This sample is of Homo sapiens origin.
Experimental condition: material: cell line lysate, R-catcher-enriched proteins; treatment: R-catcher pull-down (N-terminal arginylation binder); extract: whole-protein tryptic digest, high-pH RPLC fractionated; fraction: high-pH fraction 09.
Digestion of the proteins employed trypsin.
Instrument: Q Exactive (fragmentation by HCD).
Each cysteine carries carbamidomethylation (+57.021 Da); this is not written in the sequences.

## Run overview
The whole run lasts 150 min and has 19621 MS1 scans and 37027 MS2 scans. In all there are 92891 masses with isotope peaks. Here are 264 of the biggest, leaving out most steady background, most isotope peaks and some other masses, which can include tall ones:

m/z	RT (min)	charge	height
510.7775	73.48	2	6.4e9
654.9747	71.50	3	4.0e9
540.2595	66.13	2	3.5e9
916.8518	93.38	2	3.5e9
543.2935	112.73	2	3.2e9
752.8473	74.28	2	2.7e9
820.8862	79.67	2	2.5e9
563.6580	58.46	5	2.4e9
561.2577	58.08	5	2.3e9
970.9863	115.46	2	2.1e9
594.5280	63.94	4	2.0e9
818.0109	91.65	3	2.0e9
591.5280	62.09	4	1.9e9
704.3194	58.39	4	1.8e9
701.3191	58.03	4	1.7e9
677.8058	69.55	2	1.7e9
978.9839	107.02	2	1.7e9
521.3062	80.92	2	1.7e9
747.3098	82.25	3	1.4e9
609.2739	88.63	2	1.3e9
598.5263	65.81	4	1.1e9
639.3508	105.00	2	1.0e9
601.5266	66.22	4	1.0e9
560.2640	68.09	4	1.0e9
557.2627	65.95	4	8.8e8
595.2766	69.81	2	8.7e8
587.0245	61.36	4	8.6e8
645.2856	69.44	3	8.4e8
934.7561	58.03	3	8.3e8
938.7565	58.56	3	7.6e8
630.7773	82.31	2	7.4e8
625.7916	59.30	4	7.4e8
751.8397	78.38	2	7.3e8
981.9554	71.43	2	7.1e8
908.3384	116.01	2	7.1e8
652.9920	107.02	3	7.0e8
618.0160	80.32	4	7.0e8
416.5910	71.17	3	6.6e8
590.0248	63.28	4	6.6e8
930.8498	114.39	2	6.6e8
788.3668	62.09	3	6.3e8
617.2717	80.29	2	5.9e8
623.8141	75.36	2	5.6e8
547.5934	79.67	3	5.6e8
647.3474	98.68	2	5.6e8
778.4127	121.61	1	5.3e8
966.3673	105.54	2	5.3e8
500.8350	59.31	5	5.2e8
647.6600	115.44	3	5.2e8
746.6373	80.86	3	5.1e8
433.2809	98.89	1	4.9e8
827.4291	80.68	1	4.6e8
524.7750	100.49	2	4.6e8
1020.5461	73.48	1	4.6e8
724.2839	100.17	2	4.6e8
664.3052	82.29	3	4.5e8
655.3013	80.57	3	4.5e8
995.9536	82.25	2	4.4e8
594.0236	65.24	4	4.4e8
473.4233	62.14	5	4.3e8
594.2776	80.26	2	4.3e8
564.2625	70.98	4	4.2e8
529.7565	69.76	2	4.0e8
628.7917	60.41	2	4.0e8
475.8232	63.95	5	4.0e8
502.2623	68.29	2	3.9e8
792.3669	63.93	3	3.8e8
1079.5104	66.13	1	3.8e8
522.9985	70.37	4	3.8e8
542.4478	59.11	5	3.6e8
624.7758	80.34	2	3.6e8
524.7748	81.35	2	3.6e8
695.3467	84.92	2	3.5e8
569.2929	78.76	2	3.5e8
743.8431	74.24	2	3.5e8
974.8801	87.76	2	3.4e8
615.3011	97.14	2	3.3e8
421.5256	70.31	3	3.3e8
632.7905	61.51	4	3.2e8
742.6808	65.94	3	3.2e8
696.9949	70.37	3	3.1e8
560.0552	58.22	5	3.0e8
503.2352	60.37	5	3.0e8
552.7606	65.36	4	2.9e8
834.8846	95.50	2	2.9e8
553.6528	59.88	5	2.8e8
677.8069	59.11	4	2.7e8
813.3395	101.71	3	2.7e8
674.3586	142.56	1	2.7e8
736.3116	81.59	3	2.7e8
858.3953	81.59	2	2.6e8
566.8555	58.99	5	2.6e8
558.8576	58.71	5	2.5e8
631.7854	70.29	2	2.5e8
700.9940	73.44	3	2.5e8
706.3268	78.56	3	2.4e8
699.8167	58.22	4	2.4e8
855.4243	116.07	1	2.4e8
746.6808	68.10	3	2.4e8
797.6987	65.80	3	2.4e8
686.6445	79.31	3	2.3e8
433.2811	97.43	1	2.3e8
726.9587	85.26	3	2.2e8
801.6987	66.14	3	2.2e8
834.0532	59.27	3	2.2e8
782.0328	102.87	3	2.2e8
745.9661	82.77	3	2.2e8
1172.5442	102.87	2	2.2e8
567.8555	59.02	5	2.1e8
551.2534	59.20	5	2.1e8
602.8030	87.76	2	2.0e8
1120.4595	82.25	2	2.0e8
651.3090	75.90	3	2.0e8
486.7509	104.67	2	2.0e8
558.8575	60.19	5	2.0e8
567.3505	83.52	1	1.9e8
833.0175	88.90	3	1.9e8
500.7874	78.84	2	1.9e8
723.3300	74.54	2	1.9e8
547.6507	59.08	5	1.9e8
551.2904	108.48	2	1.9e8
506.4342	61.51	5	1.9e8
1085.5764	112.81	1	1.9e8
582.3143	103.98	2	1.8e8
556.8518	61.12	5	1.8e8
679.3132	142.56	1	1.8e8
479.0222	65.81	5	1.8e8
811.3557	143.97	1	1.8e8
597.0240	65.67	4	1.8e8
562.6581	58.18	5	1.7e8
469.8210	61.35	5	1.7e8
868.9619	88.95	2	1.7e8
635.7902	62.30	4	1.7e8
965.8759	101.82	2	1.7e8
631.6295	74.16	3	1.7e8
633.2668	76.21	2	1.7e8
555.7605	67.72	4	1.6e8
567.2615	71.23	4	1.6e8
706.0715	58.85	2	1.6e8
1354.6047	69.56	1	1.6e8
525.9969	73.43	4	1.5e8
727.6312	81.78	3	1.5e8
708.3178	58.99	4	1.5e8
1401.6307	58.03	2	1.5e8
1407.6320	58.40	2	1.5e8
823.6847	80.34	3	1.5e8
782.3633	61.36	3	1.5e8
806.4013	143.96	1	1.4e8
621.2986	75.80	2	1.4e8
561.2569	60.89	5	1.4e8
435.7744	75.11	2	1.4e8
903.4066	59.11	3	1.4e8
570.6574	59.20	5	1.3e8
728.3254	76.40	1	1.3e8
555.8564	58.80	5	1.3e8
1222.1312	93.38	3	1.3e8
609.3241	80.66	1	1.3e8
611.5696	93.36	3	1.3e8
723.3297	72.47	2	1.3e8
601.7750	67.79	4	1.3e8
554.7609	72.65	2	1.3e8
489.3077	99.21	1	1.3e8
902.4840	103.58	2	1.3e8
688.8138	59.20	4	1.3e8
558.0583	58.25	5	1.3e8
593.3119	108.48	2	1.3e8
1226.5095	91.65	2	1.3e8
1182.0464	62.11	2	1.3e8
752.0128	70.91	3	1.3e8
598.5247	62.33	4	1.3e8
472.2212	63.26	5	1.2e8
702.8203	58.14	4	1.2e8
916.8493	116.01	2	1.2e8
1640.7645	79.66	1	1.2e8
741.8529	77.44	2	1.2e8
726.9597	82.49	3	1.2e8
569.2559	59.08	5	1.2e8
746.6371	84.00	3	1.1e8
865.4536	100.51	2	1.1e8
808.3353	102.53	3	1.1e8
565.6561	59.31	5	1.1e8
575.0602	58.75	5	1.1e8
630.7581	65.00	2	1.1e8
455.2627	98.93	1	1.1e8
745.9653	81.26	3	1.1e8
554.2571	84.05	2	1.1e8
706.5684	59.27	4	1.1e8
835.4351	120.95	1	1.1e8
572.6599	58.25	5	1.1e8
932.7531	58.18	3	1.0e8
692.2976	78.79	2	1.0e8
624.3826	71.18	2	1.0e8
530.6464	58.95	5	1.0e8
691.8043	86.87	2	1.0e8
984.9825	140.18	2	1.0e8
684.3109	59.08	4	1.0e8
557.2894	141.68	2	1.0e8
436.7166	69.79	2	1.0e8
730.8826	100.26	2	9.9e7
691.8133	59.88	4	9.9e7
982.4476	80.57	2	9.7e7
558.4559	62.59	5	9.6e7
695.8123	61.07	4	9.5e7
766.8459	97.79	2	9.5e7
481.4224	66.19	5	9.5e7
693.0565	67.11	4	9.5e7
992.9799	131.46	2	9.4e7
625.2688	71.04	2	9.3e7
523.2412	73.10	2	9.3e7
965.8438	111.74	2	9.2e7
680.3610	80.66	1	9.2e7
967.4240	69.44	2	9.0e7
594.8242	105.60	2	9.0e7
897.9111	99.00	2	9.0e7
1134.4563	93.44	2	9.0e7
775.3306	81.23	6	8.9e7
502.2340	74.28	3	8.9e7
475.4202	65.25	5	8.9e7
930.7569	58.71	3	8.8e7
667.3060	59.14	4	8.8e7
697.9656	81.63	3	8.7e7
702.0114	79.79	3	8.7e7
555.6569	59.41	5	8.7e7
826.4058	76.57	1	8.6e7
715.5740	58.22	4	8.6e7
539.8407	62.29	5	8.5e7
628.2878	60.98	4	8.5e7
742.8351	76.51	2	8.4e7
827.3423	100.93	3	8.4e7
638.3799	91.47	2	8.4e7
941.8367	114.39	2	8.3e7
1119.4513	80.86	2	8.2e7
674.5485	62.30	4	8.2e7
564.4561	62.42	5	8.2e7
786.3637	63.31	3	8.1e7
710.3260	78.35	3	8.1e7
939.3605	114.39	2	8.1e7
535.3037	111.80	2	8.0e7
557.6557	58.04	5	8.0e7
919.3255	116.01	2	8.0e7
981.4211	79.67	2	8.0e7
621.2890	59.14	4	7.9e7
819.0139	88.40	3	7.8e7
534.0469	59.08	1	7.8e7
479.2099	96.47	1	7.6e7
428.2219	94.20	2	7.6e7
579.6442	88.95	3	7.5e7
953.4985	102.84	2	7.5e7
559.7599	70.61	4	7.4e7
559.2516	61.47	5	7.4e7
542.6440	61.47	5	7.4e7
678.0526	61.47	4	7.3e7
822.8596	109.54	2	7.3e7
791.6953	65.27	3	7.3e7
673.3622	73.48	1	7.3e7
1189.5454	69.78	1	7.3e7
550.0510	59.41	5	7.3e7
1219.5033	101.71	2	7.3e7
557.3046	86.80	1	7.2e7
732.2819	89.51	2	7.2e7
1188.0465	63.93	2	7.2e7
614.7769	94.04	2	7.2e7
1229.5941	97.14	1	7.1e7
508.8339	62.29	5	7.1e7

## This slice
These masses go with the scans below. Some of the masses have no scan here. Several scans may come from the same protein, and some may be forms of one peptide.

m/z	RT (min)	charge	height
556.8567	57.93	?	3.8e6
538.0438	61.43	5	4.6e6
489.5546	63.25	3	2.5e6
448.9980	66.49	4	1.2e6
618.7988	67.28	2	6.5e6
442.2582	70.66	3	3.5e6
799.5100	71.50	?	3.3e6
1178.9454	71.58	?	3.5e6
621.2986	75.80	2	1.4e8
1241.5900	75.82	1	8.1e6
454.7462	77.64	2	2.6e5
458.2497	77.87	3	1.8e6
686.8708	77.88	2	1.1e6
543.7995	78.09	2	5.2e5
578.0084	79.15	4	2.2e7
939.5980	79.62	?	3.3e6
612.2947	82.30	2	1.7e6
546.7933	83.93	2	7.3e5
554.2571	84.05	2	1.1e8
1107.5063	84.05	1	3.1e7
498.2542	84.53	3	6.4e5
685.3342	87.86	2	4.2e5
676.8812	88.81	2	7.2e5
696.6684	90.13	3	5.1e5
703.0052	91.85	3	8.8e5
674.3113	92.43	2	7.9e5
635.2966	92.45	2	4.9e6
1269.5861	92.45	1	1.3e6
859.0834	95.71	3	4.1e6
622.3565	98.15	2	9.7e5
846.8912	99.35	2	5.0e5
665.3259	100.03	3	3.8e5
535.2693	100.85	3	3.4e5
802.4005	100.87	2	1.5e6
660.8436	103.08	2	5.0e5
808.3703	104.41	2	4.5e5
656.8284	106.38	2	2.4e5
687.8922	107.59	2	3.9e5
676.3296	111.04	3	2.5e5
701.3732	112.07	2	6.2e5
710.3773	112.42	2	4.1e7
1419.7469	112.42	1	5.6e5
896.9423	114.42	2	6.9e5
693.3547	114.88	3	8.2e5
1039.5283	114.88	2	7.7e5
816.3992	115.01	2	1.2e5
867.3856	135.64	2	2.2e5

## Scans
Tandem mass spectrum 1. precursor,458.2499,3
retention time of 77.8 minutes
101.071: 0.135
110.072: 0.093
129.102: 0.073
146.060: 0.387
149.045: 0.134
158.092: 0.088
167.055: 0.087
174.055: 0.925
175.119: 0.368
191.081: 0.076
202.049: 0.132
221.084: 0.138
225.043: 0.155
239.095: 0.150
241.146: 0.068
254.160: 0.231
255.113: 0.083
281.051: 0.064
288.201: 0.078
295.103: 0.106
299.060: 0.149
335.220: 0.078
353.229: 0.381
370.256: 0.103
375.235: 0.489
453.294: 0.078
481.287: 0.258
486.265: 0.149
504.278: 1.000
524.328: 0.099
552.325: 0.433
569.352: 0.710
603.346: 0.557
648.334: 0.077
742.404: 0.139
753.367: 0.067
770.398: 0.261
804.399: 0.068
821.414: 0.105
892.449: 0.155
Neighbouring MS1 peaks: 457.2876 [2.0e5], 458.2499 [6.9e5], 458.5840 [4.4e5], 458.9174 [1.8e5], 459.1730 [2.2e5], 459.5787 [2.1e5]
Putative IDs:
- RPVQAW[Dioxidation]VESLR (confidence 90%)
From: Large ribosomal subunit protein uL4m (MRPL4, Q9BYD3)
Peak identities:
y1: 175.119
y2: 288.201
y3: 375.235
y4: 504.278
y5: 603.346
y6: 821.414
y7: 892.449
b2: 254.160
b3: 353.229
b4: 481.287
b4^2: 241.146
b5: 552.325
b6: 770.398
y1-NH3: 158.092
y4-H2O: 486.265
b3-H2O: 335.220
b6-NH3: 753.367
a4: 453.294
a5: 524.328
imm(Q): 101.071

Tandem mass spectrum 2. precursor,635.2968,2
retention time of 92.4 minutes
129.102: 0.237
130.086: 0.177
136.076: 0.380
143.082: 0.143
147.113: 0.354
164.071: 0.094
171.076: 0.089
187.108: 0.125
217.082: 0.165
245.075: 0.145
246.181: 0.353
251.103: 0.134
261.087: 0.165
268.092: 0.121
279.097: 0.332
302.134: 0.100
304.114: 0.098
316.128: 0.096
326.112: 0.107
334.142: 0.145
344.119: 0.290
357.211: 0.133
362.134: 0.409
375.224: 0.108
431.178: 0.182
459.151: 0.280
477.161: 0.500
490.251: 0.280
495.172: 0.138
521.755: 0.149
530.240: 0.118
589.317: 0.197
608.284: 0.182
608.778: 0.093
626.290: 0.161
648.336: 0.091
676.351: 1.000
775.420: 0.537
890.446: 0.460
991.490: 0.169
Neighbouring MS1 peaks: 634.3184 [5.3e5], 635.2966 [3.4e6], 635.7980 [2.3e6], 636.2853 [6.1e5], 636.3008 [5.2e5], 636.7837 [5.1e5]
Putative IDs:
- [Formyl]-YSTDVSVDEVK (confidence 85%)
- something else (confidence 15%)
From: Glutamate dehydrogenase 1, mitochondrial (GLUD1, P00367) (or a close relative)
Peak identities:
y1: 147.113
y2: 246.181
y3: 375.224
y4: 490.251
y5: 589.317
y6: 676.351
y7: 775.420
y8: 890.446
y9: 991.490
b2: 279.097
b4: 495.172
y1-H2O: 129.102
y1-NH3: 130.086
y3-H2O: 357.211
b2-H2O: 261.087
b3-H2O: 362.134
b4-H2O: 477.161
a1: 164.071
a2: 251.103
parent-H2O^2: 626.290
int(VS): 187.108
int(TD): 217.082
int(DE): 245.075
int(DVS): 302.134
int(STD): 304.114
int(SVDE): 431.178
imm(Y): 136.076

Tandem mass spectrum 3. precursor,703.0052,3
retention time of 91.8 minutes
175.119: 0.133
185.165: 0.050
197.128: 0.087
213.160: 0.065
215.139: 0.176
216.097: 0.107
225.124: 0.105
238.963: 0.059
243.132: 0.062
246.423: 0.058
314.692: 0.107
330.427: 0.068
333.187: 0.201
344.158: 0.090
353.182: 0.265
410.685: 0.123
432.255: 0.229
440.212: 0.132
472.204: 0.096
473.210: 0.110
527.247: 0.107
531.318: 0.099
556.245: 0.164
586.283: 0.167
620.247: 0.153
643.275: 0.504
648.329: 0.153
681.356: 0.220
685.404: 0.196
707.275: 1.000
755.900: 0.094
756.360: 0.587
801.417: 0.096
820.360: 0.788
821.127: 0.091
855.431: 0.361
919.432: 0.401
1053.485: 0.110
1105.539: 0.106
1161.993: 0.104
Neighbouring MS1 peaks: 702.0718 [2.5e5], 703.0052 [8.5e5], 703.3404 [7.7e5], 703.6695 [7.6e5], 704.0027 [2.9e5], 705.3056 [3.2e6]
Putative IDs:
- ELQSQISDTSVVLSM[Oxidation]D[Dehydrated]NSR (confidence 70%)
- ELQSQISDTSVVLSM[Oxidation]DNS[Dehydrated]R (confidence 20%)
Positional isomers that this scan does not fully resolve.
From: Keratin, type II cytoskeletal 8 (KRT8, P05787) (or a close relative)
Peak identities (best match):
y1: 175.119
y4: 473.210
y5: 620.247
y6: 707.275
y7: 820.360
y7^2: 410.685
y8: 919.432
y10: 1105.539
b2: 243.132
b5: 586.283
y5-CH4SO: 556.245
y6-CH4SO: 643.275
y7-CH4SO: 756.360
y8-CH4SO: 855.431
b2-H2O: 225.124
b3-H2O: 353.182
b4-H2O: 440.212
b6-H2O: 681.356
a2: 215.139
int(VL-CO): 185.165
int(VL): 213.160
int(QS): 216.097
int(QSQ): 344.158

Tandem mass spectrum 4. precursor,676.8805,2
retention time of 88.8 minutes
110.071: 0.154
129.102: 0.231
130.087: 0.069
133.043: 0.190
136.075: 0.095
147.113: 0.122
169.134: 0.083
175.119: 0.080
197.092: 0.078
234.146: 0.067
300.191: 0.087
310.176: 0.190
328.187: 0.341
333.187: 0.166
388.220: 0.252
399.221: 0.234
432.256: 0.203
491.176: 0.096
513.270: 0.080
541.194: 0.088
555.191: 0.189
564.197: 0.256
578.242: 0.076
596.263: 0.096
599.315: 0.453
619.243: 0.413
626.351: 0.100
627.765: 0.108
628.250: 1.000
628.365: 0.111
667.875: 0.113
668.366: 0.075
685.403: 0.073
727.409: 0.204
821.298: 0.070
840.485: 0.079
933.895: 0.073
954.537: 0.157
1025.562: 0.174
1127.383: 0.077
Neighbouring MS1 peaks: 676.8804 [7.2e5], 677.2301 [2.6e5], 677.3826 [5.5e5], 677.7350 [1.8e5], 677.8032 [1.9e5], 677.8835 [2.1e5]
Putative IDs:
- [Formyl]-VSLANLKPNPGSK (confidence 85%)
- something else (confidence 15%)
From: Large ribosomal subunit protein uL15m (MRPL15, Q9P015)
Peak identities:
y1: 147.113
y2: 234.146
y4: 388.220
y6: 599.315
y7: 727.409
y8: 840.485
y9: 954.537
b3: 328.187
b4: 399.221
b5: 513.270
b6: 626.351
y1-H2O: 129.102
y1-NH3: 130.087
b2-H2O: 197.092
b3-H2O: 310.176
a3: 300.191
parent-H2O^2: 667.875
parent-NH3^2: 668.366

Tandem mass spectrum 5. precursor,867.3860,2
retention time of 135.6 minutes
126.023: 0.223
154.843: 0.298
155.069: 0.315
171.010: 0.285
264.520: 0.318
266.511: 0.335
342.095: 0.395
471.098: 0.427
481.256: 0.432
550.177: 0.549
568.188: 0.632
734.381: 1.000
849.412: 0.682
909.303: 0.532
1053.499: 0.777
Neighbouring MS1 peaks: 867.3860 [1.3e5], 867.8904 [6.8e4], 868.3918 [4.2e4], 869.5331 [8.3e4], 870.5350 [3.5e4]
Putative IDs:
- [Gln->pyro-Glu]-QPEDDLGFDPFDVTR (confidence 90%)
From: CCR4-NOT transcription complex subunit 4 (CNOT4, O95628)
Peak identities:
y6: 734.381
y7: 849.412
y9: 1053.499
b5: 568.188
b5-H2O: 550.177

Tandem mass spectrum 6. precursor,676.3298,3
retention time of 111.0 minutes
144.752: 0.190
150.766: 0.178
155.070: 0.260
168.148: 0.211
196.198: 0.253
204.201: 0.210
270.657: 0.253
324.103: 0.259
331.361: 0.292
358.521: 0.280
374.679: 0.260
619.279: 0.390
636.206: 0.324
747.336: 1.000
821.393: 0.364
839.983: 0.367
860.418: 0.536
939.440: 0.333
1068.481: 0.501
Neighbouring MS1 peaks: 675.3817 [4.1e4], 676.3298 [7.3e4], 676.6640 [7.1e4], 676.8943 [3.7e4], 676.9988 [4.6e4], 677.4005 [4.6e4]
Putative IDs:
- [Formyl]-RDYGVQLVEEGADTFTAK (confidence 35%)
- something else (confidence 65%)
From: Large ribosomal subunit protein uL15m (MRPL15, Q9P015), if the peptide is right
Peak identities:
y9: 939.440
y10: 1068.481
b5: 619.279
b6: 747.336
b7: 860.418

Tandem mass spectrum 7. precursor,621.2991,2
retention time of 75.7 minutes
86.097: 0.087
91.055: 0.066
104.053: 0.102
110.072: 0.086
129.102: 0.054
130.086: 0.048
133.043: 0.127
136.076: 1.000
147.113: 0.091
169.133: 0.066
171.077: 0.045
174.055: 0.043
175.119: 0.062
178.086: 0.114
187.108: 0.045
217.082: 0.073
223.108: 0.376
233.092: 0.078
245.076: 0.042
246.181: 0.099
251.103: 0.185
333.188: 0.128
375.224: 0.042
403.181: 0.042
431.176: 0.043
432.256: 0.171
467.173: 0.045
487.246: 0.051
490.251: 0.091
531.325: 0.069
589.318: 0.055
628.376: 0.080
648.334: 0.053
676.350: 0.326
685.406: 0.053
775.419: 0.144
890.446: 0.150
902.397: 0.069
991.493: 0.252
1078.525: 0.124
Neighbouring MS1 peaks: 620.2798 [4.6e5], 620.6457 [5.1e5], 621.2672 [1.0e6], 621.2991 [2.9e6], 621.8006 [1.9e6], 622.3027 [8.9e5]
Compared with scan 2, the neutral mass is about 28.00 Da lighter. The peaks in common include that scan's y2, y3, y4, y5, y6, y7, y8 and y9. Moved by the same mass: scan 2's b2 to 251.103, b4 to 467.173.
Putative IDs:
- YSTDVSVDEVK (confidence 99%)
From: Glutamate dehydrogenase 1, mitochondrial (GLUD1, P00367) (or a close relative)
Peak identities:
y1: 147.113
y2: 246.181
y3: 375.224
y4: 490.251
y5: 589.318
y6: 676.350
y7: 775.419
y8: 890.446
y9: 991.493
y10: 1078.525
b2: 251.103
b4: 467.173
y1-H2O: 129.102
y1-NH3: 130.086
y9-H2O^2: 487.246
b2-H2O: 233.092
a2: 223.108
int(VS): 187.108
int(TD): 217.082
int(DE): 245.076
int(STDV): 403.181
int(SVDE): 431.176
imm(Y): 136.076

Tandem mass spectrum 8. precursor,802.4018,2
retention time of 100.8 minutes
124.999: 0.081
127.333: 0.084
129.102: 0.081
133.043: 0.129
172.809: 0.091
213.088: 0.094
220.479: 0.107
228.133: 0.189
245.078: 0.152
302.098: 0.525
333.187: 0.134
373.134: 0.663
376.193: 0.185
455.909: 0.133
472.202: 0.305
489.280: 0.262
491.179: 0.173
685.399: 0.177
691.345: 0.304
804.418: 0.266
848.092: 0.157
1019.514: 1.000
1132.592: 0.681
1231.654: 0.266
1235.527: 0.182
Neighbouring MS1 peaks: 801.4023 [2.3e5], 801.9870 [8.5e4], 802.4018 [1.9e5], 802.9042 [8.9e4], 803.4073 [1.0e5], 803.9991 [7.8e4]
Putative IDs:
- DEGAVISQISDISNR (confidence 99%)
From: Transforming acidic coiled-coil-containing protein 1 (TACC1, O75410)
Peak identities:
y3: 376.193
y4: 489.280
y7: 804.418
y9: 1019.514
y10: 1132.592
y11: 1231.654
b2: 245.078
b3: 302.098
b4: 373.134
b5: 472.202
int(GAV): 228.133

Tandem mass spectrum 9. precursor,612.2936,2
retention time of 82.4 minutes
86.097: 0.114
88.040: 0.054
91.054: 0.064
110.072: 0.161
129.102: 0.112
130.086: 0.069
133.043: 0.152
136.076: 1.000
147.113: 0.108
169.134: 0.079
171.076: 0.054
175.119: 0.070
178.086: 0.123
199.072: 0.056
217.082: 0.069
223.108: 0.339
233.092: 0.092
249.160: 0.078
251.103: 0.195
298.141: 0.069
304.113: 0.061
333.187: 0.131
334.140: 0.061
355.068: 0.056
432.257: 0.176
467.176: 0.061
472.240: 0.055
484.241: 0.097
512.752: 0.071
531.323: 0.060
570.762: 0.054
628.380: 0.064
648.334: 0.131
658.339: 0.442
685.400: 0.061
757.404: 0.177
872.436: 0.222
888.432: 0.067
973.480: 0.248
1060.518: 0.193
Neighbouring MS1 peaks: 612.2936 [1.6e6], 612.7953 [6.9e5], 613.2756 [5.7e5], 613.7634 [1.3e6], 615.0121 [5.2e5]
Relative to scan 7, this peptide measures about 18.01 Da lighter. The peaks in common include that scan's b2, b4 and y1. Moved by the same mass: that scan's y4 to 472.240, y6 to 658.339, y7 to 757.404, y8 to 872.436, y9 to 973.480.
Putative IDs:
- YSTDVSVD[Dehydrated]EVK (confidence 65%)
- YSTDVSVDE[Dehydrated]VK (confidence 20%)
- something else (confidence 15%)
Positional isomers that this scan does not fully resolve.
From: Glutamate dehydrogenase 1, mitochondrial (GLUD1, P00367) (or a close relative)
Peak identities (best match):
y1: 147.113
y4: 472.240
y6: 658.339
y7: 757.404
y8: 872.436
y9: 973.480
y10: 1060.518
b2: 251.103
b4: 467.176
y1-H2O: 129.102
y1-NH3: 130.086
b2-H2O: 233.092
b3-H2O: 334.140
a2: 223.108
int(TD-H2O): 199.072
int(TD): 217.082
int(STD): 304.113
imm(D): 88.040
imm(Y): 136.076

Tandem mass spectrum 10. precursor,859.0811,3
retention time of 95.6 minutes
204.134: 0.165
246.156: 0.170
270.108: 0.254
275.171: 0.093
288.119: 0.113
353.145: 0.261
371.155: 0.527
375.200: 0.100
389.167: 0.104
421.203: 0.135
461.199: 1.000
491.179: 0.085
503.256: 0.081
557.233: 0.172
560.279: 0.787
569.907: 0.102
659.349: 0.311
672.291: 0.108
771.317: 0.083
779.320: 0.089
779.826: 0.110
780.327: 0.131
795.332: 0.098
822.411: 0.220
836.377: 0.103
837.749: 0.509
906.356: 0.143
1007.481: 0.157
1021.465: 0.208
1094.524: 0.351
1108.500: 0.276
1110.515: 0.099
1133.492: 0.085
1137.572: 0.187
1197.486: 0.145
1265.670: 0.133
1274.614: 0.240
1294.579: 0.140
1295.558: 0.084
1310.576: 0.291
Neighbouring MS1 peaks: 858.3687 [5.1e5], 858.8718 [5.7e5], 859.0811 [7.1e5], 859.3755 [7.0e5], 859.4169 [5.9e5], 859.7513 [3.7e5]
Putative IDs:
- S[Formyl]RAEAESM[Oxidation]YQIKYEELQSLAGK (confidence 15%)
- [Formyl]-SRAEAESM[Oxidation]YQIKYEELQSLAGK (confidence 10%)
- something else (confidence 75%)
Positional isomers that this scan does not fully resolve.
From: Keratin, type II cytoskeletal 8 (KRT8, P05787) (or a close relative), if the peptide is right
Peak identities (best match):
y2: 204.134
y3: 275.171
y10: 1137.572
y11: 1265.670
b6: 672.291
b8: 906.356
b10: 1197.486
b11: 1310.576
y10-H2O^2: 560.279
b7-H2O^2: 371.155
parent-CH4SO^3: 837.749
int(AES-H2O): 270.108
int(AES): 288.119

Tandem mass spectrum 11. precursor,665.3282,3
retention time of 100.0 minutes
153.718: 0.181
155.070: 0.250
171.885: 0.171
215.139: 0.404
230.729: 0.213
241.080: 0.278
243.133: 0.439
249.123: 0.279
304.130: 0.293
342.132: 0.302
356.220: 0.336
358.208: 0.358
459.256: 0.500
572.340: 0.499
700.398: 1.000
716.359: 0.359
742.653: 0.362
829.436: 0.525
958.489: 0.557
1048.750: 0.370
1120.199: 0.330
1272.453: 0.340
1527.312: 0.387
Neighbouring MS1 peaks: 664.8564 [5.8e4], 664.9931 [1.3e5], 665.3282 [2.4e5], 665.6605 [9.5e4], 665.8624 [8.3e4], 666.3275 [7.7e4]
Putative IDs:
- LELYGACVEEEGALTGGPK isolated at M+1 (confidence 90%)
From: Rhotekin (RTKN, Q9BST9)
Peak identities:
y4: 358.208
y5: 459.256
y6: 572.340
y8: 700.398
y9: 829.436
y10: 958.489
b2: 243.133
b3: 356.220
a2: 215.139

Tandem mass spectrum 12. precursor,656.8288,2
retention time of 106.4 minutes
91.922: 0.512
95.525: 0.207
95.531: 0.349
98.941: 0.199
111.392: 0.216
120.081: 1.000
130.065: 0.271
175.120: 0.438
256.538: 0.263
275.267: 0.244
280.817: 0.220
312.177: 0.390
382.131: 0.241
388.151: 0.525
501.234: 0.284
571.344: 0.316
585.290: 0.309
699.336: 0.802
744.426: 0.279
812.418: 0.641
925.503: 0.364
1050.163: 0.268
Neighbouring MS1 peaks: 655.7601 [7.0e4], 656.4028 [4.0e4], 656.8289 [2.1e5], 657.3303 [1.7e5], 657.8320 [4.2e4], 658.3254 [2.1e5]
Putative IDs:
- [Gln->pyro-Glu]-QEFLLNCLHR (confidence 99%)
From: RalA-binding protein 1 (RALBP1, Q15311)
Peak identities:
y1: 175.120
y2: 312.177
y4: 585.290
y5: 699.336
y6: 812.418
y7: 925.503
b3: 388.151
b4: 501.234
imm(F): 120.081

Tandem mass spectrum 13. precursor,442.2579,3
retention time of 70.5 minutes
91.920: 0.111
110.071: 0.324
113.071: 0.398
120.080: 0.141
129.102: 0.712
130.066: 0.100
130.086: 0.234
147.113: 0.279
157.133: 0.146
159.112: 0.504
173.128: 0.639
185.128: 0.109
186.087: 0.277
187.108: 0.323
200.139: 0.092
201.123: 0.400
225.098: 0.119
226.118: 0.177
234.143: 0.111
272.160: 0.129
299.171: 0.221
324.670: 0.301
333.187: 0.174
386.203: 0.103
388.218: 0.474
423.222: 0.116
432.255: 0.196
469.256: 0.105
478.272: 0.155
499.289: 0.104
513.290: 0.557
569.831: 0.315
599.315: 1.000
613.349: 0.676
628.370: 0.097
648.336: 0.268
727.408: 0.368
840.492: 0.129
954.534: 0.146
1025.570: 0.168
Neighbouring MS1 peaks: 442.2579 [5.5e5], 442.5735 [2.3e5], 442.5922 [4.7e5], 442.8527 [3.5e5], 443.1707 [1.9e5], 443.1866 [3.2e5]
Relative to scan 4, the neutral mass is about 27.99 Da lighter. Recurring here: that scan's y1, y2, y4, y6, y7, y8 and y9.
Putative IDs:
- VSLANLKPNPGSK (confidence 99%)
From: Large ribosomal subunit protein uL15m (MRPL15, Q9P015)
Peak identities:
y1: 147.113
y2: 234.143
y4: 388.218
y6: 599.315
y7: 727.408
y8: 840.492
y9: 954.534
y10: 1025.570
y10^2: 513.290
y11^2: 569.831
y12^2: 613.349
b2: 187.108
y1-H2O: 129.102
y1-NH3: 130.086
y9-NH3^2: 469.256
a2: 159.112
int(LA-CO): 157.133
int(SL-CO): 173.128
int(LA): 185.128
int(AN): 186.087
int(SL): 201.123
int(SLA): 272.160
int(LAN): 299.171
int(SLAN): 386.203

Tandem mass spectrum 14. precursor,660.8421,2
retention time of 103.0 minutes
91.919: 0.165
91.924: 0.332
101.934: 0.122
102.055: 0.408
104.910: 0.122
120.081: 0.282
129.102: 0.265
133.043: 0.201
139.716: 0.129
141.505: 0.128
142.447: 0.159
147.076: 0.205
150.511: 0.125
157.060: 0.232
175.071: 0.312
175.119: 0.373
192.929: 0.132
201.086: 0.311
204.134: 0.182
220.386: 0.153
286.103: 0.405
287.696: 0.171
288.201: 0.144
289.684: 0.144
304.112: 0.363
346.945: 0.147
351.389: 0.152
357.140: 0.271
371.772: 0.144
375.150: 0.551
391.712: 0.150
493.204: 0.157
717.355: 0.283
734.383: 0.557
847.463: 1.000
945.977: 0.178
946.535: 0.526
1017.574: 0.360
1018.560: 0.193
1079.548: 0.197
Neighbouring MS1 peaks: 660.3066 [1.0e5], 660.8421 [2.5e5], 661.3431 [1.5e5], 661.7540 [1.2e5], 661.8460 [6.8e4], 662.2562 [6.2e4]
Putative IDs:
- SSEAVIW[Dioxidation]EVLR (confidence 85%)
- something else (confidence 15%)
From: Melanoma-associated antigen D2 (MAGED2, Q9UNF1)
Peak identities:
y1: 175.119
y2: 288.201
y5: 734.383
y6: 847.463
y7: 946.535
y8: 1017.574
b2: 175.071
b3: 304.112
b4: 375.150
y5-NH3: 717.355
b2-H2O: 157.060
b3-H2O: 286.103
b4-H2O: 357.140
a2: 147.076
int(EA): 201.086
imm(E): 102.055

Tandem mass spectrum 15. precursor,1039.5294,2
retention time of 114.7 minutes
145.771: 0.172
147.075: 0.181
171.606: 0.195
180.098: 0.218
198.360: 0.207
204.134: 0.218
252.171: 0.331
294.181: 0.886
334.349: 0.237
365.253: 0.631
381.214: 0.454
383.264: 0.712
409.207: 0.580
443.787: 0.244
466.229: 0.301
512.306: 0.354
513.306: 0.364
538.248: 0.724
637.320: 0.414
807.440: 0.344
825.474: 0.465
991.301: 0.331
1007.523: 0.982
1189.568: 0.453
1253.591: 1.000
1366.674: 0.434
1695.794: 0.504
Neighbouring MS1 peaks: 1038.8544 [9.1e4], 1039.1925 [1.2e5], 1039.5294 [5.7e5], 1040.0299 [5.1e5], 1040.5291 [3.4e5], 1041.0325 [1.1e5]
Putative IDs:
- [Formyl]-LKLEAELGNM[Oxidation]QGLVEDFK (confidence 85%)
- something else (confidence 15%)
From: Keratin, type II cytoskeletal 8 (KRT8, P05787) (or a close relative)
Peak identities:
y2: 294.181
y3: 409.207
y4: 538.248
y5: 637.320
y7: 807.440
y11: 1253.591
y12: 1366.674
y15: 1695.794
b3: 383.264
b4: 512.306
b7: 825.474
b2-H2O: 252.171
b3-H2O: 365.253
parent-CH4SO^2: 1007.523

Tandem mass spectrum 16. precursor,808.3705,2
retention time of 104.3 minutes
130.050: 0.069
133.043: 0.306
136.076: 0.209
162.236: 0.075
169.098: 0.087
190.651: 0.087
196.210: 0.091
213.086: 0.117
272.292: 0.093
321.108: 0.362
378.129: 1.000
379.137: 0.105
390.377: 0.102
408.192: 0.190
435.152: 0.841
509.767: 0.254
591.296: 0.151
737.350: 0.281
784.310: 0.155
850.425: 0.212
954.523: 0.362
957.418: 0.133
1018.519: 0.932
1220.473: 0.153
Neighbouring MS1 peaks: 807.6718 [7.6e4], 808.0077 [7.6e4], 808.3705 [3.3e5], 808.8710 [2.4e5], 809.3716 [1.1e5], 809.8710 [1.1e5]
Putative IDs:
- [Formyl]-YEGGYPALTEVM[Oxidation]NK (confidence 90%)
From: Protein NipSnap homolog 2 (NIPSNAP2, O75323)
Peak identities:
y3: 408.192
y6: 737.350
y7: 850.425
y9: 1018.519
y9^2: 509.767
y10^2: 591.296
b2: 321.108
b3: 378.129
b4: 435.152
y9-CH4SO: 954.523
int(PA): 169.098
imm(Y): 136.076

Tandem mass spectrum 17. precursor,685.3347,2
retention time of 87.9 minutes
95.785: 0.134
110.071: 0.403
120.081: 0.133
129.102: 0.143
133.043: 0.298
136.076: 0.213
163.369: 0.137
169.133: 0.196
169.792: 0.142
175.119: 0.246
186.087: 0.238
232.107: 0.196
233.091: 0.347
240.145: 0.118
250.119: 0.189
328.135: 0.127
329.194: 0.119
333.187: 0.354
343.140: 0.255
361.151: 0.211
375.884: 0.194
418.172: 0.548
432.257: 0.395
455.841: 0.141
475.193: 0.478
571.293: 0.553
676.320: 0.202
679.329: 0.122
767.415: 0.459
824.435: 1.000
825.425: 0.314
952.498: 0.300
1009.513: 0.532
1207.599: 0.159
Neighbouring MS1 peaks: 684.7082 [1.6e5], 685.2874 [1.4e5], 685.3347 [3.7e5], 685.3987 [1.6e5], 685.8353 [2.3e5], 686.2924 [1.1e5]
Putative IDs:
- [Formyl]-FGQGGAGPVGGQGPR (confidence 90%)
From: Splicing factor, proline- and glutamine-rich (SFPQ, P23246)
Peak identities:
y1: 175.119
y3: 329.194
y6: 571.293
y8: 767.415
y9: 824.435
y11: 952.498
y12: 1009.513
b2: 233.091
b3: 361.151
b4: 418.172
b5: 475.193
b3-H2O: 343.140
parent-H2O^2: 676.320
int(GQ): 186.087
imm(F): 120.081

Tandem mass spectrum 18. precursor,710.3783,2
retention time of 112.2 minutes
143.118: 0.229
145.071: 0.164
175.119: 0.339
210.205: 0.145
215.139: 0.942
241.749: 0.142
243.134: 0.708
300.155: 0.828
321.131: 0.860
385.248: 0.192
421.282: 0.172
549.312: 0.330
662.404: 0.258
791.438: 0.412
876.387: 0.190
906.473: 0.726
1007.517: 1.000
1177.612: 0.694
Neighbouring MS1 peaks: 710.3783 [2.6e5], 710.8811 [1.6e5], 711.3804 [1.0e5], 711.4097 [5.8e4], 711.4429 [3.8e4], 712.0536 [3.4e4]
Putative IDs:
- LEGLTDEINFLR (confidence 99%)
From: Keratin, type II cytoskeletal 8 (KRT8, P05787) (or a close relative)
Peak identities:
y1: 175.119
y4: 549.312
y5: 662.404
y6: 791.438
y7: 906.473
y8: 1007.517
y10: 1177.612
b2: 243.134
b3: 300.155
a2: 215.139

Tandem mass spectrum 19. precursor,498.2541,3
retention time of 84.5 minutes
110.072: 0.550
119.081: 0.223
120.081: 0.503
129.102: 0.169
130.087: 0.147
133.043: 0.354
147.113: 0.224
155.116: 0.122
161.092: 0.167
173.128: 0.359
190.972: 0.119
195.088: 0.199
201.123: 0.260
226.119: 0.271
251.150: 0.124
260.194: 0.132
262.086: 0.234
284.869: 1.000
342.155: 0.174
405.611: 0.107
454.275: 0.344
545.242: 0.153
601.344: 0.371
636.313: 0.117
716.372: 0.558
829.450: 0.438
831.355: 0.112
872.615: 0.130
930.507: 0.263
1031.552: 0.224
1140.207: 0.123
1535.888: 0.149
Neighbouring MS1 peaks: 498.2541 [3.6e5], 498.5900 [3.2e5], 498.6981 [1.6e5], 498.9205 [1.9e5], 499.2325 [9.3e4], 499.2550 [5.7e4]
Putative IDs:
- LSTCTTLDFGHIK (confidence 99%)
From: Transforming growth factor beta-3 proprotein (TGFB3, P10600)
Peak identities:
y1: 147.113
y2: 260.194
y4: 454.275
y5: 601.344
y6: 716.372
y7: 829.450
y8: 930.507
y9: 1031.552
b2: 201.123
y1-H2O: 129.102
y1-NH3: 130.087
b5-H2O: 545.242
a2: 173.128
int(GH): 195.088
int(HI): 251.150
int(TC): 262.086
int(FGH): 342.155
imm(H): 110.072
imm(F): 120.081
imm(C(cam)): 133.043

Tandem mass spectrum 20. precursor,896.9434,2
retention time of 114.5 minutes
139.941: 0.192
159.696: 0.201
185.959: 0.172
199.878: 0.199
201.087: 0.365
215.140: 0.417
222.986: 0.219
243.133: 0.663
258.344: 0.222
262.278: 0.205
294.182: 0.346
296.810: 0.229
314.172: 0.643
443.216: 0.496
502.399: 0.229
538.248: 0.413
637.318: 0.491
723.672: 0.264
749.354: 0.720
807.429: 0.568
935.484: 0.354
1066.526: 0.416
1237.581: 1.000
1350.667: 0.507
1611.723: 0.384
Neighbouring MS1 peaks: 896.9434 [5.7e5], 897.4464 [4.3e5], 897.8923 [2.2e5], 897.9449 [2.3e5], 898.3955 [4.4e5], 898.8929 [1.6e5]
Compared with scan 15, this peptide measures about 285.17 Da lighter. Recurring here: scan 15's y2, y4, y5 and y7.
Putative IDs:
- LEAELGNMQGLVEDFK (confidence 99%)
From: Keratin, type II cytoskeletal 8 (KRT8, P05787) (or a close relative)
Peak identities:
y2: 294.182
y4: 538.248
y5: 637.318
y7: 807.429
y8: 935.484
y9: 1066.526
y11: 1237.581
y12: 1350.667
b2: 243.133
b3: 314.172
b4: 443.216
a2: 215.140
int(EA): 201.087

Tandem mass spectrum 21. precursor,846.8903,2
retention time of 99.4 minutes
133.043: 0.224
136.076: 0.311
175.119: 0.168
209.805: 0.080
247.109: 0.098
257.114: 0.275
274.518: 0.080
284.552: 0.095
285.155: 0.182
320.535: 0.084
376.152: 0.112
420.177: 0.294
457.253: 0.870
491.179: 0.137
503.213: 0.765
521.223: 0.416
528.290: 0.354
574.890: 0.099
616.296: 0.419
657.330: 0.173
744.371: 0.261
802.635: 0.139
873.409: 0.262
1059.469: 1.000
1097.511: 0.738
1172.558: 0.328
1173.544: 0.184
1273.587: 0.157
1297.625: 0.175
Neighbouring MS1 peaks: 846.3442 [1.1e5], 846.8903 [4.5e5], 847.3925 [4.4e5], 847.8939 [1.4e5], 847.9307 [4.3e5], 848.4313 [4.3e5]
Putative IDs:
- [Formyl]-VEYTLGEESEAPGQR (confidence 90%)
From: Eukaryotic translation initiation factor 4 gamma 1 (EIF4G1, Q04637)
Peak identities:
y1: 175.119
y4: 457.253
y5: 528.290
y6: 657.330
y7: 744.371
y8: 873.409
y10: 1059.469
y11: 1172.558
b2: 257.114
b3: 420.177
b4: 521.223
b4-H2O: 503.213
b5-H2O: 616.296
imm(Y): 136.076

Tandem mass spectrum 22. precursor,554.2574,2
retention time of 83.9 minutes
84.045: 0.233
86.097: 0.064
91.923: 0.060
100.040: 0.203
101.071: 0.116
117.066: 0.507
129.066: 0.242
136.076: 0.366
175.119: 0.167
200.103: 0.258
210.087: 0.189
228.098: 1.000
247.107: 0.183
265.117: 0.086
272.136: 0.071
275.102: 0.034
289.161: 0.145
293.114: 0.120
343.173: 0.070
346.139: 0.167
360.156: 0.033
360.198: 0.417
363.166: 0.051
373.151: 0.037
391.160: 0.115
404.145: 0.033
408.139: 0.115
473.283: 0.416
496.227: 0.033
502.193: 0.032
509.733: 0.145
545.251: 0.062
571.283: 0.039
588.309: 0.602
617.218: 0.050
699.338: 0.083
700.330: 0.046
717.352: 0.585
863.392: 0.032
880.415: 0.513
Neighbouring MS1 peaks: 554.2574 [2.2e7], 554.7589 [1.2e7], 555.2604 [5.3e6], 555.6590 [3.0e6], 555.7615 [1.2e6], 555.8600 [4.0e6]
Putative IDs:
- [Formyl]-AQYEDIANR (confidence 85%)
- something else (confidence 15%)
From: Keratin, type II cytoskeletal 8 (KRT8, P05787) (or a close relative)
Peak identities:
y1: 175.119
y2: 289.161
y3: 360.198
y4: 473.283
y5: 588.309
y6: 717.352
y7: 880.415
b1: 100.040
b2: 228.098
b3: 391.160
y2-NH3: 272.136
y3-NH3: 343.173
y5-NH3: 571.283
y6-H2O: 699.338
y6-NH3: 700.330
y7-NH3: 863.392
y8-NH3^2: 496.227
b2-H2O: 210.087
b3-H2O: 373.151
b4-H2O: 502.193
b5-H2O: 617.218
a2: 200.103
a3: 363.166
parent-H2O^2: 545.251
int(YE-CO): 265.117
int(YE-H2O): 275.102
int(YE): 293.114
int(YED): 408.139
imm(E-H2O): 84.045
imm(L/I): 86.097
imm(Q): 101.071
imm(Y): 136.076

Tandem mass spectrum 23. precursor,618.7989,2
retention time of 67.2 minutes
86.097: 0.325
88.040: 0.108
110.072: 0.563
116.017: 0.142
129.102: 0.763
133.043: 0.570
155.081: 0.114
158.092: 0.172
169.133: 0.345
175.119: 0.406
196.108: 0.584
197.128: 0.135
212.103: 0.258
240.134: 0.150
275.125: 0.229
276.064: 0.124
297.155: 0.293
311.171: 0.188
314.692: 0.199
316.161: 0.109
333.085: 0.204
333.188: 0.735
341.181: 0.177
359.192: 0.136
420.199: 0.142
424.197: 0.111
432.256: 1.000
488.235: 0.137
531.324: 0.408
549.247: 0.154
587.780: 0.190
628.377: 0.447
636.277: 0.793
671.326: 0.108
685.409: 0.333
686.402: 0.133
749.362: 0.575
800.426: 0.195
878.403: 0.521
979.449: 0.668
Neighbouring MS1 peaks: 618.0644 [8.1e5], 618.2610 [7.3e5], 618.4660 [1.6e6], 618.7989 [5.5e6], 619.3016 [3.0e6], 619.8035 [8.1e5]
Putative IDs:
- [Formyl]-TKTEISEMNR (confidence 90%)
From: Keratin, type II cytoskeletal 8 (KRT8, P05787) (or a close relative)
Peak identities:
y1: 175.119
y3: 420.199
y4: 549.247
y5: 636.277
y6: 749.362
y7: 878.403
y8: 979.449
b3: 359.192
b4: 488.235
y1-NH3: 158.092
b2-H2O: 240.134
b3-H2O: 341.181
b6-NH3: 671.326
imm(L/I): 86.097

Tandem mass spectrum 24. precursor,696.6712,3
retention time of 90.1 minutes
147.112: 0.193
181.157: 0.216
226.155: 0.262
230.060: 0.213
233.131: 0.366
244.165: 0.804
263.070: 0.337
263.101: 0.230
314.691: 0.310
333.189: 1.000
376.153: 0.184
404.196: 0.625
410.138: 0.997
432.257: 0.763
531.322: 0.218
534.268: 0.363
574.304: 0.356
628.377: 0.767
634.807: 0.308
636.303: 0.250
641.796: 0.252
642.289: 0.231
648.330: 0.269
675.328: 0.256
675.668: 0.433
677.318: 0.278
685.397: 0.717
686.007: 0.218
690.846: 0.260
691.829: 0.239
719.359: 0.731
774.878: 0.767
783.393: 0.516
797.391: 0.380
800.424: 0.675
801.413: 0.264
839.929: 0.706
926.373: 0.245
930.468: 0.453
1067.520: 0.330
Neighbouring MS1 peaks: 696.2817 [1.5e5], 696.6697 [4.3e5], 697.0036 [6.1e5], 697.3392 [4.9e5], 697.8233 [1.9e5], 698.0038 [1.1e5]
Putative IDs:
- FDM[Oxidation]IQGLAEHNELAVCPK (confidence 99%)
From: Transforming growth factor beta-3 proprotein (TGFB3, P10600)
Peak identities:
y1: 147.112
y2: 244.165
y3: 404.196
y5: 574.304
y8: 930.468
y9: 1067.520
y9^2: 534.268
y12^2: 690.846
y13^2: 719.359
y14^2: 783.393
y15^2: 839.929
b2: 263.101
b3: 410.138
y2-H2O: 226.155
y14-NH3^2: 774.878
parent-CH4SO^3: 675.328
int(DM[Oxidation]): 263.070
int(DM[Oxidation]I): 376.153
parent-CH4SO^3 iso1: 675.668

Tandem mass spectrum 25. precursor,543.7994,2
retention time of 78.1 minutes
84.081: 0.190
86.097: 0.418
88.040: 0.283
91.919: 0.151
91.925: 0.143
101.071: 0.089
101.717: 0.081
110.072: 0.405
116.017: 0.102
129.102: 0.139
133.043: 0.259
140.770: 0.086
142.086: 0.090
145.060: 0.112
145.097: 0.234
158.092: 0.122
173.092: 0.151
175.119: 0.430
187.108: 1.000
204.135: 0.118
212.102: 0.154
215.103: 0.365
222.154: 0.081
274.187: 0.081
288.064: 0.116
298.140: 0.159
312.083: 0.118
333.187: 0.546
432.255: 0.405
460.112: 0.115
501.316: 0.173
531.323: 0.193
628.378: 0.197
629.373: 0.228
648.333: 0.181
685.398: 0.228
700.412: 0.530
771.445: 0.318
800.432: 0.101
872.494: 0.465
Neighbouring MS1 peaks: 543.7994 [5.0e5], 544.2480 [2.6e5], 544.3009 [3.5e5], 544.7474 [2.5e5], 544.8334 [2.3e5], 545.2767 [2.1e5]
Putative IDs:
- DVTAAQNLVR (confidence 99%)
From: Exophilin-5 (EXPH5, Q8NEV8)
Peak identities:
y1: 175.119
y2: 274.187
y4: 501.316
y5: 629.373
y6: 700.412
y7: 771.445
y8: 872.494
b2: 215.103
y1-NH3: 158.092
b3-H2O: 298.140
a1: 88.040
a2: 187.108
int(TA-CO): 145.097
int(TA): 173.092
imm(L/I): 86.097
imm(Q): 101.071

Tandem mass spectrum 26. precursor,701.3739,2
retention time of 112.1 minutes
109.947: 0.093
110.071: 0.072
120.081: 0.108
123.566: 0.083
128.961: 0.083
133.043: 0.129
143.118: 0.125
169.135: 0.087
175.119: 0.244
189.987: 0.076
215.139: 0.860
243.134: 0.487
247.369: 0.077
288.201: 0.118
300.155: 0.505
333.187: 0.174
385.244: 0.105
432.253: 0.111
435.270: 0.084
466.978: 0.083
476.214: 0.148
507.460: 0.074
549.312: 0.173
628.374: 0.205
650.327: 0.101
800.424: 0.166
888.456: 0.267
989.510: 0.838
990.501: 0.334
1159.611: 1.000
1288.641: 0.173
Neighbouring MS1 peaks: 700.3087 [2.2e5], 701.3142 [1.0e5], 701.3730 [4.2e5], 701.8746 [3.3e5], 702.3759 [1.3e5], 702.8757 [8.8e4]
Compared with scan 18, this peptide measures about 18.01 Da lighter. Shared peaks include that scan's b2, b3, y1 and y4. Shifted by that mass: that scan's y7 to 888.456, y8 to 989.510, y10 to 1159.611.
Putative IDs:
- LEGLTD[Dehydrated]EINFLR (confidence 65%)
- LEGLTDE[Dehydrated]INFLR (confidence 20%)
Positional isomers that this scan does not fully resolve.
From: Keratin, type II cytoskeletal 8 (KRT8, P05787) (or a close relative)
Peak identities (best match):
y1: 175.119
y2: 288.201
y3: 435.270
y4: 549.312
y7: 888.456
y8: 989.510
y10: 1159.611
y11: 1288.641
b2: 243.134
b3: 300.155
a2: 215.139
imm(F): 120.081

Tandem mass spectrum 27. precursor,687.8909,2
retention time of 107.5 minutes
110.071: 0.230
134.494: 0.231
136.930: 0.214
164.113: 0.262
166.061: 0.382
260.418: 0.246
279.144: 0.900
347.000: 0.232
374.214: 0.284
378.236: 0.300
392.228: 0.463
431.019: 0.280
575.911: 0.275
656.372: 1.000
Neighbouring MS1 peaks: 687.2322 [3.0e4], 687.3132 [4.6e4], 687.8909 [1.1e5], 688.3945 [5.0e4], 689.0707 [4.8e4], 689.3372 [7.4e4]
Putative IDs:
- [Formyl]-HLLLVDPEGVVR (confidence 35%)
- something else (confidence 65%)
From: SHC-transforming protein 1 (SHC1, P29353) (or a close relative), if the peptide is right
Peak identities:
y6: 656.372
b1: 166.061
b2: 279.144
b3: 392.228
b3-H2O: 374.214
imm(H): 110.071

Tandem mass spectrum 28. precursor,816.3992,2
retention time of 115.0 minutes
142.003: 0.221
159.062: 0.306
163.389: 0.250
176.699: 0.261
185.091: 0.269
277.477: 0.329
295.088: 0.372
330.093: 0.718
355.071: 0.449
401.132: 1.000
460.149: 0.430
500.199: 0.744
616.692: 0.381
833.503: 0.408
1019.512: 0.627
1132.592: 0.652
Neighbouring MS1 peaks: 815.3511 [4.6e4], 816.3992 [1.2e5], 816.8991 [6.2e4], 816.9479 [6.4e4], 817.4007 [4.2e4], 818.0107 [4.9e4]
Putative IDs:
- [Formyl]-DEGAVISQISDISNR (confidence 40%)
- something else (confidence 60%)
From: Transforming acidic coiled-coil-containing protein 1 (TACC1, O75410), if the peptide is right
Peak identities:
y9: 1019.512
y10: 1132.592
b3: 330.093
b4: 401.132
b5: 500.199

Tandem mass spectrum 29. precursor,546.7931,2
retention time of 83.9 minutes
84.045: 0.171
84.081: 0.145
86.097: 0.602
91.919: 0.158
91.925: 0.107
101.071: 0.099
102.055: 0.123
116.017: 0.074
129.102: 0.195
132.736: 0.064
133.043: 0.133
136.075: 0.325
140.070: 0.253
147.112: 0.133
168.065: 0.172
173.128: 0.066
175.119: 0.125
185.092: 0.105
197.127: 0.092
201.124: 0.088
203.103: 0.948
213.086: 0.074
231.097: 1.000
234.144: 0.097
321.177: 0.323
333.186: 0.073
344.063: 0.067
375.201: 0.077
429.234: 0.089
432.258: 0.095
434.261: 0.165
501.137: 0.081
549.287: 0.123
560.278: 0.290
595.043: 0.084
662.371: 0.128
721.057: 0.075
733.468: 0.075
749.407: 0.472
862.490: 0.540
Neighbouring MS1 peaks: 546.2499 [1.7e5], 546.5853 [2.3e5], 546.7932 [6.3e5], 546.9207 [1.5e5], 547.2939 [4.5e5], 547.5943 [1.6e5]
Putative IDs:
- TELSIDISSK (confidence 99%)
From: Septin-9 (SEPTIN9, Q9UHD8)
Peak identities:
y1: 147.112
y2: 234.144
y3: 321.177
y4: 434.261
y5: 549.287
y6: 662.371
y7: 749.407
y7^2: 375.201
y8: 862.490
b2: 231.097
y1-H2O: 129.102
b2-H2O: 213.086
a2: 203.103
int(LS-CO): 173.128
int(LS): 201.124
int(LSID): 429.234
imm(E-H2O): 84.045
imm(K-NH3): 84.081
imm(L/I): 86.097
imm(E): 102.055

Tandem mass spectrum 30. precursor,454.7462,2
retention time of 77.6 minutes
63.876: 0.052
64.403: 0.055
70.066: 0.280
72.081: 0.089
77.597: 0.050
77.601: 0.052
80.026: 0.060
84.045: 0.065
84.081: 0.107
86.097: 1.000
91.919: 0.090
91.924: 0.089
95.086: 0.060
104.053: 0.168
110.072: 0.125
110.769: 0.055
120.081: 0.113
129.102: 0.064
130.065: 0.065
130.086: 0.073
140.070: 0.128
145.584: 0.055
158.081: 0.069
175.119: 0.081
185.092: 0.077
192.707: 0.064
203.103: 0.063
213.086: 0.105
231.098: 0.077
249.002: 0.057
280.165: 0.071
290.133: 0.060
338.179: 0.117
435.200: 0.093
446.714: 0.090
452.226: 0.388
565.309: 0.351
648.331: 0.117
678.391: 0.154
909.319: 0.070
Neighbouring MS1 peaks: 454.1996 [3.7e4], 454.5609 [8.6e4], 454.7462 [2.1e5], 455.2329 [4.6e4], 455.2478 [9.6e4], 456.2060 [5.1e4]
Putative IDs:
- TEIINYR (confidence 99%)
From: Gephyrin (GPHN, Q9NQX3)
Peak identities:
y1: 175.119
y2: 338.179
y3: 452.226
y4: 565.309
y5: 678.391
b2: 231.098
y3-NH3: 435.200
b2-H2O: 213.086
a2: 203.103
imm(E-H2O): 84.045
imm(L/I): 86.097

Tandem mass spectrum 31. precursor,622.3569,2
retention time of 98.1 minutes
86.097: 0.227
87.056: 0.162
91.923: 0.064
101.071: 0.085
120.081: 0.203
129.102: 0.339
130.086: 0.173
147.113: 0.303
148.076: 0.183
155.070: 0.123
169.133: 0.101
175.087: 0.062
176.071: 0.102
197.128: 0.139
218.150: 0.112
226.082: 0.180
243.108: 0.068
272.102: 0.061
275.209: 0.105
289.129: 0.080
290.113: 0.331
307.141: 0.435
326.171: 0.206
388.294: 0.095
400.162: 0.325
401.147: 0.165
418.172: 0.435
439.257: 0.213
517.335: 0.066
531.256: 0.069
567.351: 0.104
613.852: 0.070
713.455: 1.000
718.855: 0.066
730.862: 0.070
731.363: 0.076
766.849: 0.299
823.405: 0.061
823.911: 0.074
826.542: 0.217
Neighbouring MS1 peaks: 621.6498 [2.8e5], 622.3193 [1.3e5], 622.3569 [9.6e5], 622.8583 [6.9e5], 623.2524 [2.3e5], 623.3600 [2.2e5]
Putative IDs:
- [Formyl]-FNQLPVELKK (confidence 85%)
- something else (confidence 15%)
From: Palmitoyl-protein thioesterase ABHD10, mitochondrial (ABHD10, Q9NUJ1)
Peak identities:
y1: 147.113
y2: 275.209
y3: 388.294
y4: 517.335
y6: 713.455
y7: 826.542
b1: 176.071
b2: 290.113
b3: 418.172
b4: 531.256
y1-H2O: 129.102
y1-NH3: 130.086
b2-H2O: 272.102
b3-H2O: 400.162
b3-NH3: 401.147
a1: 148.076
int(PV-CO): 169.133
int(PV): 197.128
int(NQ): 243.108
int(PVE): 326.171
int(LPVE): 439.257
int(PVELK): 567.351
imm(L/I): 86.097
imm(N): 87.056
imm(Q): 101.071
imm(F): 120.081

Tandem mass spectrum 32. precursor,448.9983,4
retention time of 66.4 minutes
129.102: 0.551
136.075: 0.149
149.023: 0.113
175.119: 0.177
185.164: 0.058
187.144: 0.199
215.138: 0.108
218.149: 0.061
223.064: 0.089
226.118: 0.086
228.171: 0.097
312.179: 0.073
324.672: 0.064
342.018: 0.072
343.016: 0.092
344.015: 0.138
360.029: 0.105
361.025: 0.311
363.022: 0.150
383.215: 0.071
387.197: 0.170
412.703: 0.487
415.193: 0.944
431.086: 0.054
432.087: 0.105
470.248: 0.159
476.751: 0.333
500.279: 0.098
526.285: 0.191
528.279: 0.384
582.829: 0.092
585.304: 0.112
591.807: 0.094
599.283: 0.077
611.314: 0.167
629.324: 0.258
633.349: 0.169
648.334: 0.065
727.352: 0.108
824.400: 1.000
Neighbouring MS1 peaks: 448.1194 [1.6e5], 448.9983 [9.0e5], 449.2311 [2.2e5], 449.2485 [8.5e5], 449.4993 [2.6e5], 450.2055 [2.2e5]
Putative IDs:
- [Formyl]-RTEITIVKPQESAHR (confidence 65%)
- RT[Formyl]EITIVKPQESAHR (confidence 15%)
- something else (confidence 20%)
Positional isomers that this scan does not fully resolve.
From: Septin-9 (SEPTIN9, Q9UHD8), if the peptide is right
Peak identities (best match):
y1: 175.119
y2: 312.179
y3: 383.215
y4: 470.248
y5: 599.283
y6: 727.352
y7: 824.400
y7^2: 412.703
y8^2: 476.751
y9^2: 526.285
y10^2: 582.829
y11^2: 633.349
b3: 415.193
b4: 528.279
b5: 629.324
b5-H2O: 611.314
a3: 387.197
a4: 500.279
int(IT-CO): 187.144
int(IT): 215.138
int(PQ): 226.118
int(VK): 228.171

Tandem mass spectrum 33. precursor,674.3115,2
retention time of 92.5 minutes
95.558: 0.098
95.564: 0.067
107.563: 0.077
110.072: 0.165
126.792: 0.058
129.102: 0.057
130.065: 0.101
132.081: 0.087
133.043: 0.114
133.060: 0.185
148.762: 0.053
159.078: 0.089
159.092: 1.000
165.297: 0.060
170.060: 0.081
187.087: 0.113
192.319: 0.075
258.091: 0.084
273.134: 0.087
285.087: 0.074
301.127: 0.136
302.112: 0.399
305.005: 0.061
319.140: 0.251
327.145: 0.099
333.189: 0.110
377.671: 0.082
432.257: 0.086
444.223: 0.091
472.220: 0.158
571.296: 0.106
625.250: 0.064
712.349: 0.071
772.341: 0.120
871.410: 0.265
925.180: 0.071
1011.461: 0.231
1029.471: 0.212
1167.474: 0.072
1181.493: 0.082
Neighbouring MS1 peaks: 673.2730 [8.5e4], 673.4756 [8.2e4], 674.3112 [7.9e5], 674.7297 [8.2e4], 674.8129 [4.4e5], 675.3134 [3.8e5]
Putative IDs:
- HYPCTLVGTWN (confidence 99%)
From: Protein NipSnap homolog 2 (NIPSNAP2, O75323)
Peak identities:
y1: 133.060
y2: 319.140
b2: 301.127
b6: 772.341
b7: 871.410
b9: 1029.471
y2-NH3: 302.112
b6-H2O^2: 377.671
b9-H2O: 1011.461
a2: 273.134
int(PC): 258.091
int(VGTW): 444.223
int(PCTL): 472.220
imm(H): 110.072
imm(C(cam)): 133.043
imm(W): 159.092

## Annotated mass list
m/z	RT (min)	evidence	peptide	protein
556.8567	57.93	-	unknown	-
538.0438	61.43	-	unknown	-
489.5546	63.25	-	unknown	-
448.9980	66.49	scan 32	[Formyl]-RTEITIVKPQESAHR (uncertain)	SEPTIN9, if the peptide is right
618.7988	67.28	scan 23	[Formyl]-TKTEISEMNR	KRT8 (or a close relative)
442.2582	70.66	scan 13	VSLANLKPNPGSK	MRPL15
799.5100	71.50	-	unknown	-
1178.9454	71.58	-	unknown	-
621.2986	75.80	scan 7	YSTDVSVDEVK	GLUD1 (or a close relative)
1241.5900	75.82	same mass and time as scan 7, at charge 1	YSTDVSVDEVK	GLUD1 (or a close relative)
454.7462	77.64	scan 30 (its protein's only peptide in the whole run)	TEIINYR	GPHN (rests on one peptide)
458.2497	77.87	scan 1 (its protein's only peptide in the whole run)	RPVQAW[Dioxidation]VESLR	MRPL4 (rests on one peptide)
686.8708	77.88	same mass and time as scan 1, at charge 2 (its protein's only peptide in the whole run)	RPVQAW[Dioxidation]VESLR	MRPL4 (rests on one peptide)
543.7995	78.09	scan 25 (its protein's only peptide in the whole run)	DVTAAQNLVR	EXPH5 (rests on one peptide)
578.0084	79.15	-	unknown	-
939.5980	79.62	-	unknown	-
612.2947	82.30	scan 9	YSTDVSVD[Dehydrated]EVK (site uncertain)	GLUD1 (or a close relative)
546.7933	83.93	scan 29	TELSIDISSK	SEPTIN9
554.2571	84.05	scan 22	[Formyl]-AQYEDIANR	KRT8 (or a close relative)
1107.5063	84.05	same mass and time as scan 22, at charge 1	[Formyl]-AQYEDIANR	KRT8 (or a close relative)
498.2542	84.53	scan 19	LSTCTTLDFGHIK	TGFB3
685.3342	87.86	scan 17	[Formyl]-FGQGGAGPVGGQGPR	SFPQ
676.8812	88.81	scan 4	[Formyl]-VSLANLKPNPGSK	MRPL15
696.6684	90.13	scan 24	FDM[Oxidation]IQGLAEHNELAVCPK	TGFB3
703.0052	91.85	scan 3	ELQSQISDTSVVLSM[Oxidation]D[Dehydrated]NSR (site uncertain)	KRT8 (or a close relative)
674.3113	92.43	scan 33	HYPCTLVGTWN	NIPSNAP2
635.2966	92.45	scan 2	[Formyl]-YSTDVSVDEVK	GLUD1 (or a close relative)
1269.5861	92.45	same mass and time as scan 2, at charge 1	[Formyl]-YSTDVSVDEVK	GLUD1 (or a close relative)
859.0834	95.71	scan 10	S[Formyl]RAEAESM[Oxidation]YQIKYEELQSLAGK (only a guess)	KRT8 (or a close relative), if the peptide is right
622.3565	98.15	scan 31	[Formyl]-FNQLPVELKK	ABHD10
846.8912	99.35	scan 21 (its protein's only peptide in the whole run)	[Formyl]-VEYTLGEESEAPGQR	EIF4G1 (rests on one peptide)
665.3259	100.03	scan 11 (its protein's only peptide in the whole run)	LELYGACVEEEGALTGGPK isolated at M+1	RTKN (rests on one peptide)
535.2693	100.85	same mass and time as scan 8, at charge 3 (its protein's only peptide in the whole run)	DEGAVISQISDISNR	TACC1 (rests on one peptide)
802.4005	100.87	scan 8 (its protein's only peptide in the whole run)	DEGAVISQISDISNR	TACC1 (rests on one peptide)
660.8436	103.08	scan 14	SSEAVIW[Dioxidation]EVLR	MAGED2
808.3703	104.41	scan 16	[Formyl]-YEGGYPALTEVM[Oxidation]NK	NIPSNAP2
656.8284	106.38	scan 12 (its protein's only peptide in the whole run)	[Gln->pyro-Glu]-QEFLLNCLHR	RALBP1 (rests on one peptide)
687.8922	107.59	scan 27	[Formyl]-HLLLVDPEGVVR (only a guess)	SHC1 (or a close relative), if the peptide is right
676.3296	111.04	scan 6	[Formyl]-RDYGVQLVEEGADTFTAK (only a guess)	MRPL15, if the peptide is right
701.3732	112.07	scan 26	LEGLTD[Dehydrated]EINFLR (site uncertain)	KRT8 (or a close relative)
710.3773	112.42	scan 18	LEGLTDEINFLR	KRT8 (or a close relative)
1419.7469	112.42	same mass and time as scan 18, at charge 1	LEGLTDEINFLR	KRT8 (or a close relative)
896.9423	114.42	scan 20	LEAELGNMQGLVEDFK	KRT8 (or a close relative)
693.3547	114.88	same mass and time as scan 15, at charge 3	[Formyl]-LKLEAELGNM[Oxidation]QGLVEDFK	KRT8 (or a close relative)
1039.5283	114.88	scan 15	[Formyl]-LKLEAELGNM[Oxidation]QGLVEDFK	KRT8 (or a close relative)
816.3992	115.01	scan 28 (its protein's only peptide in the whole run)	[Formyl]-DEGAVISQISDISNR (only a guess)	TACC1, if the peptide is right (rests on one peptide)
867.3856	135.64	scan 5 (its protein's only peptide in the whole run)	[Gln->pyro-Glu]-QPEDDLGFDPFDVTR	CNOT4 (rests on one peptide)

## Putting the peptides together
- Scans 3, 15, 18, 20, 22, 23 and 26: 6 peptides of Keratin, type II cytoskeletal 8 (KRT8, P05787). These scans cover residues 159-176, 214-225, 234-252, 265-273 and 303-312 of its 483 residues. 2 of the peptides could also come from a close relative. Scan 10 may belong here too.
- Scans 16 and 33: 2 peptides of Protein NipSnap homolog 2 (NIPSNAP2, O75323). These scans cover residues 105-115 and 130-143 of its 286 residues.
- Scans 19 and 24: 2 peptides of Transforming growth factor beta-3 proprotein (TGFB3, P10600). These scans cover residues 24-36 and 108-125 of its 412 residues.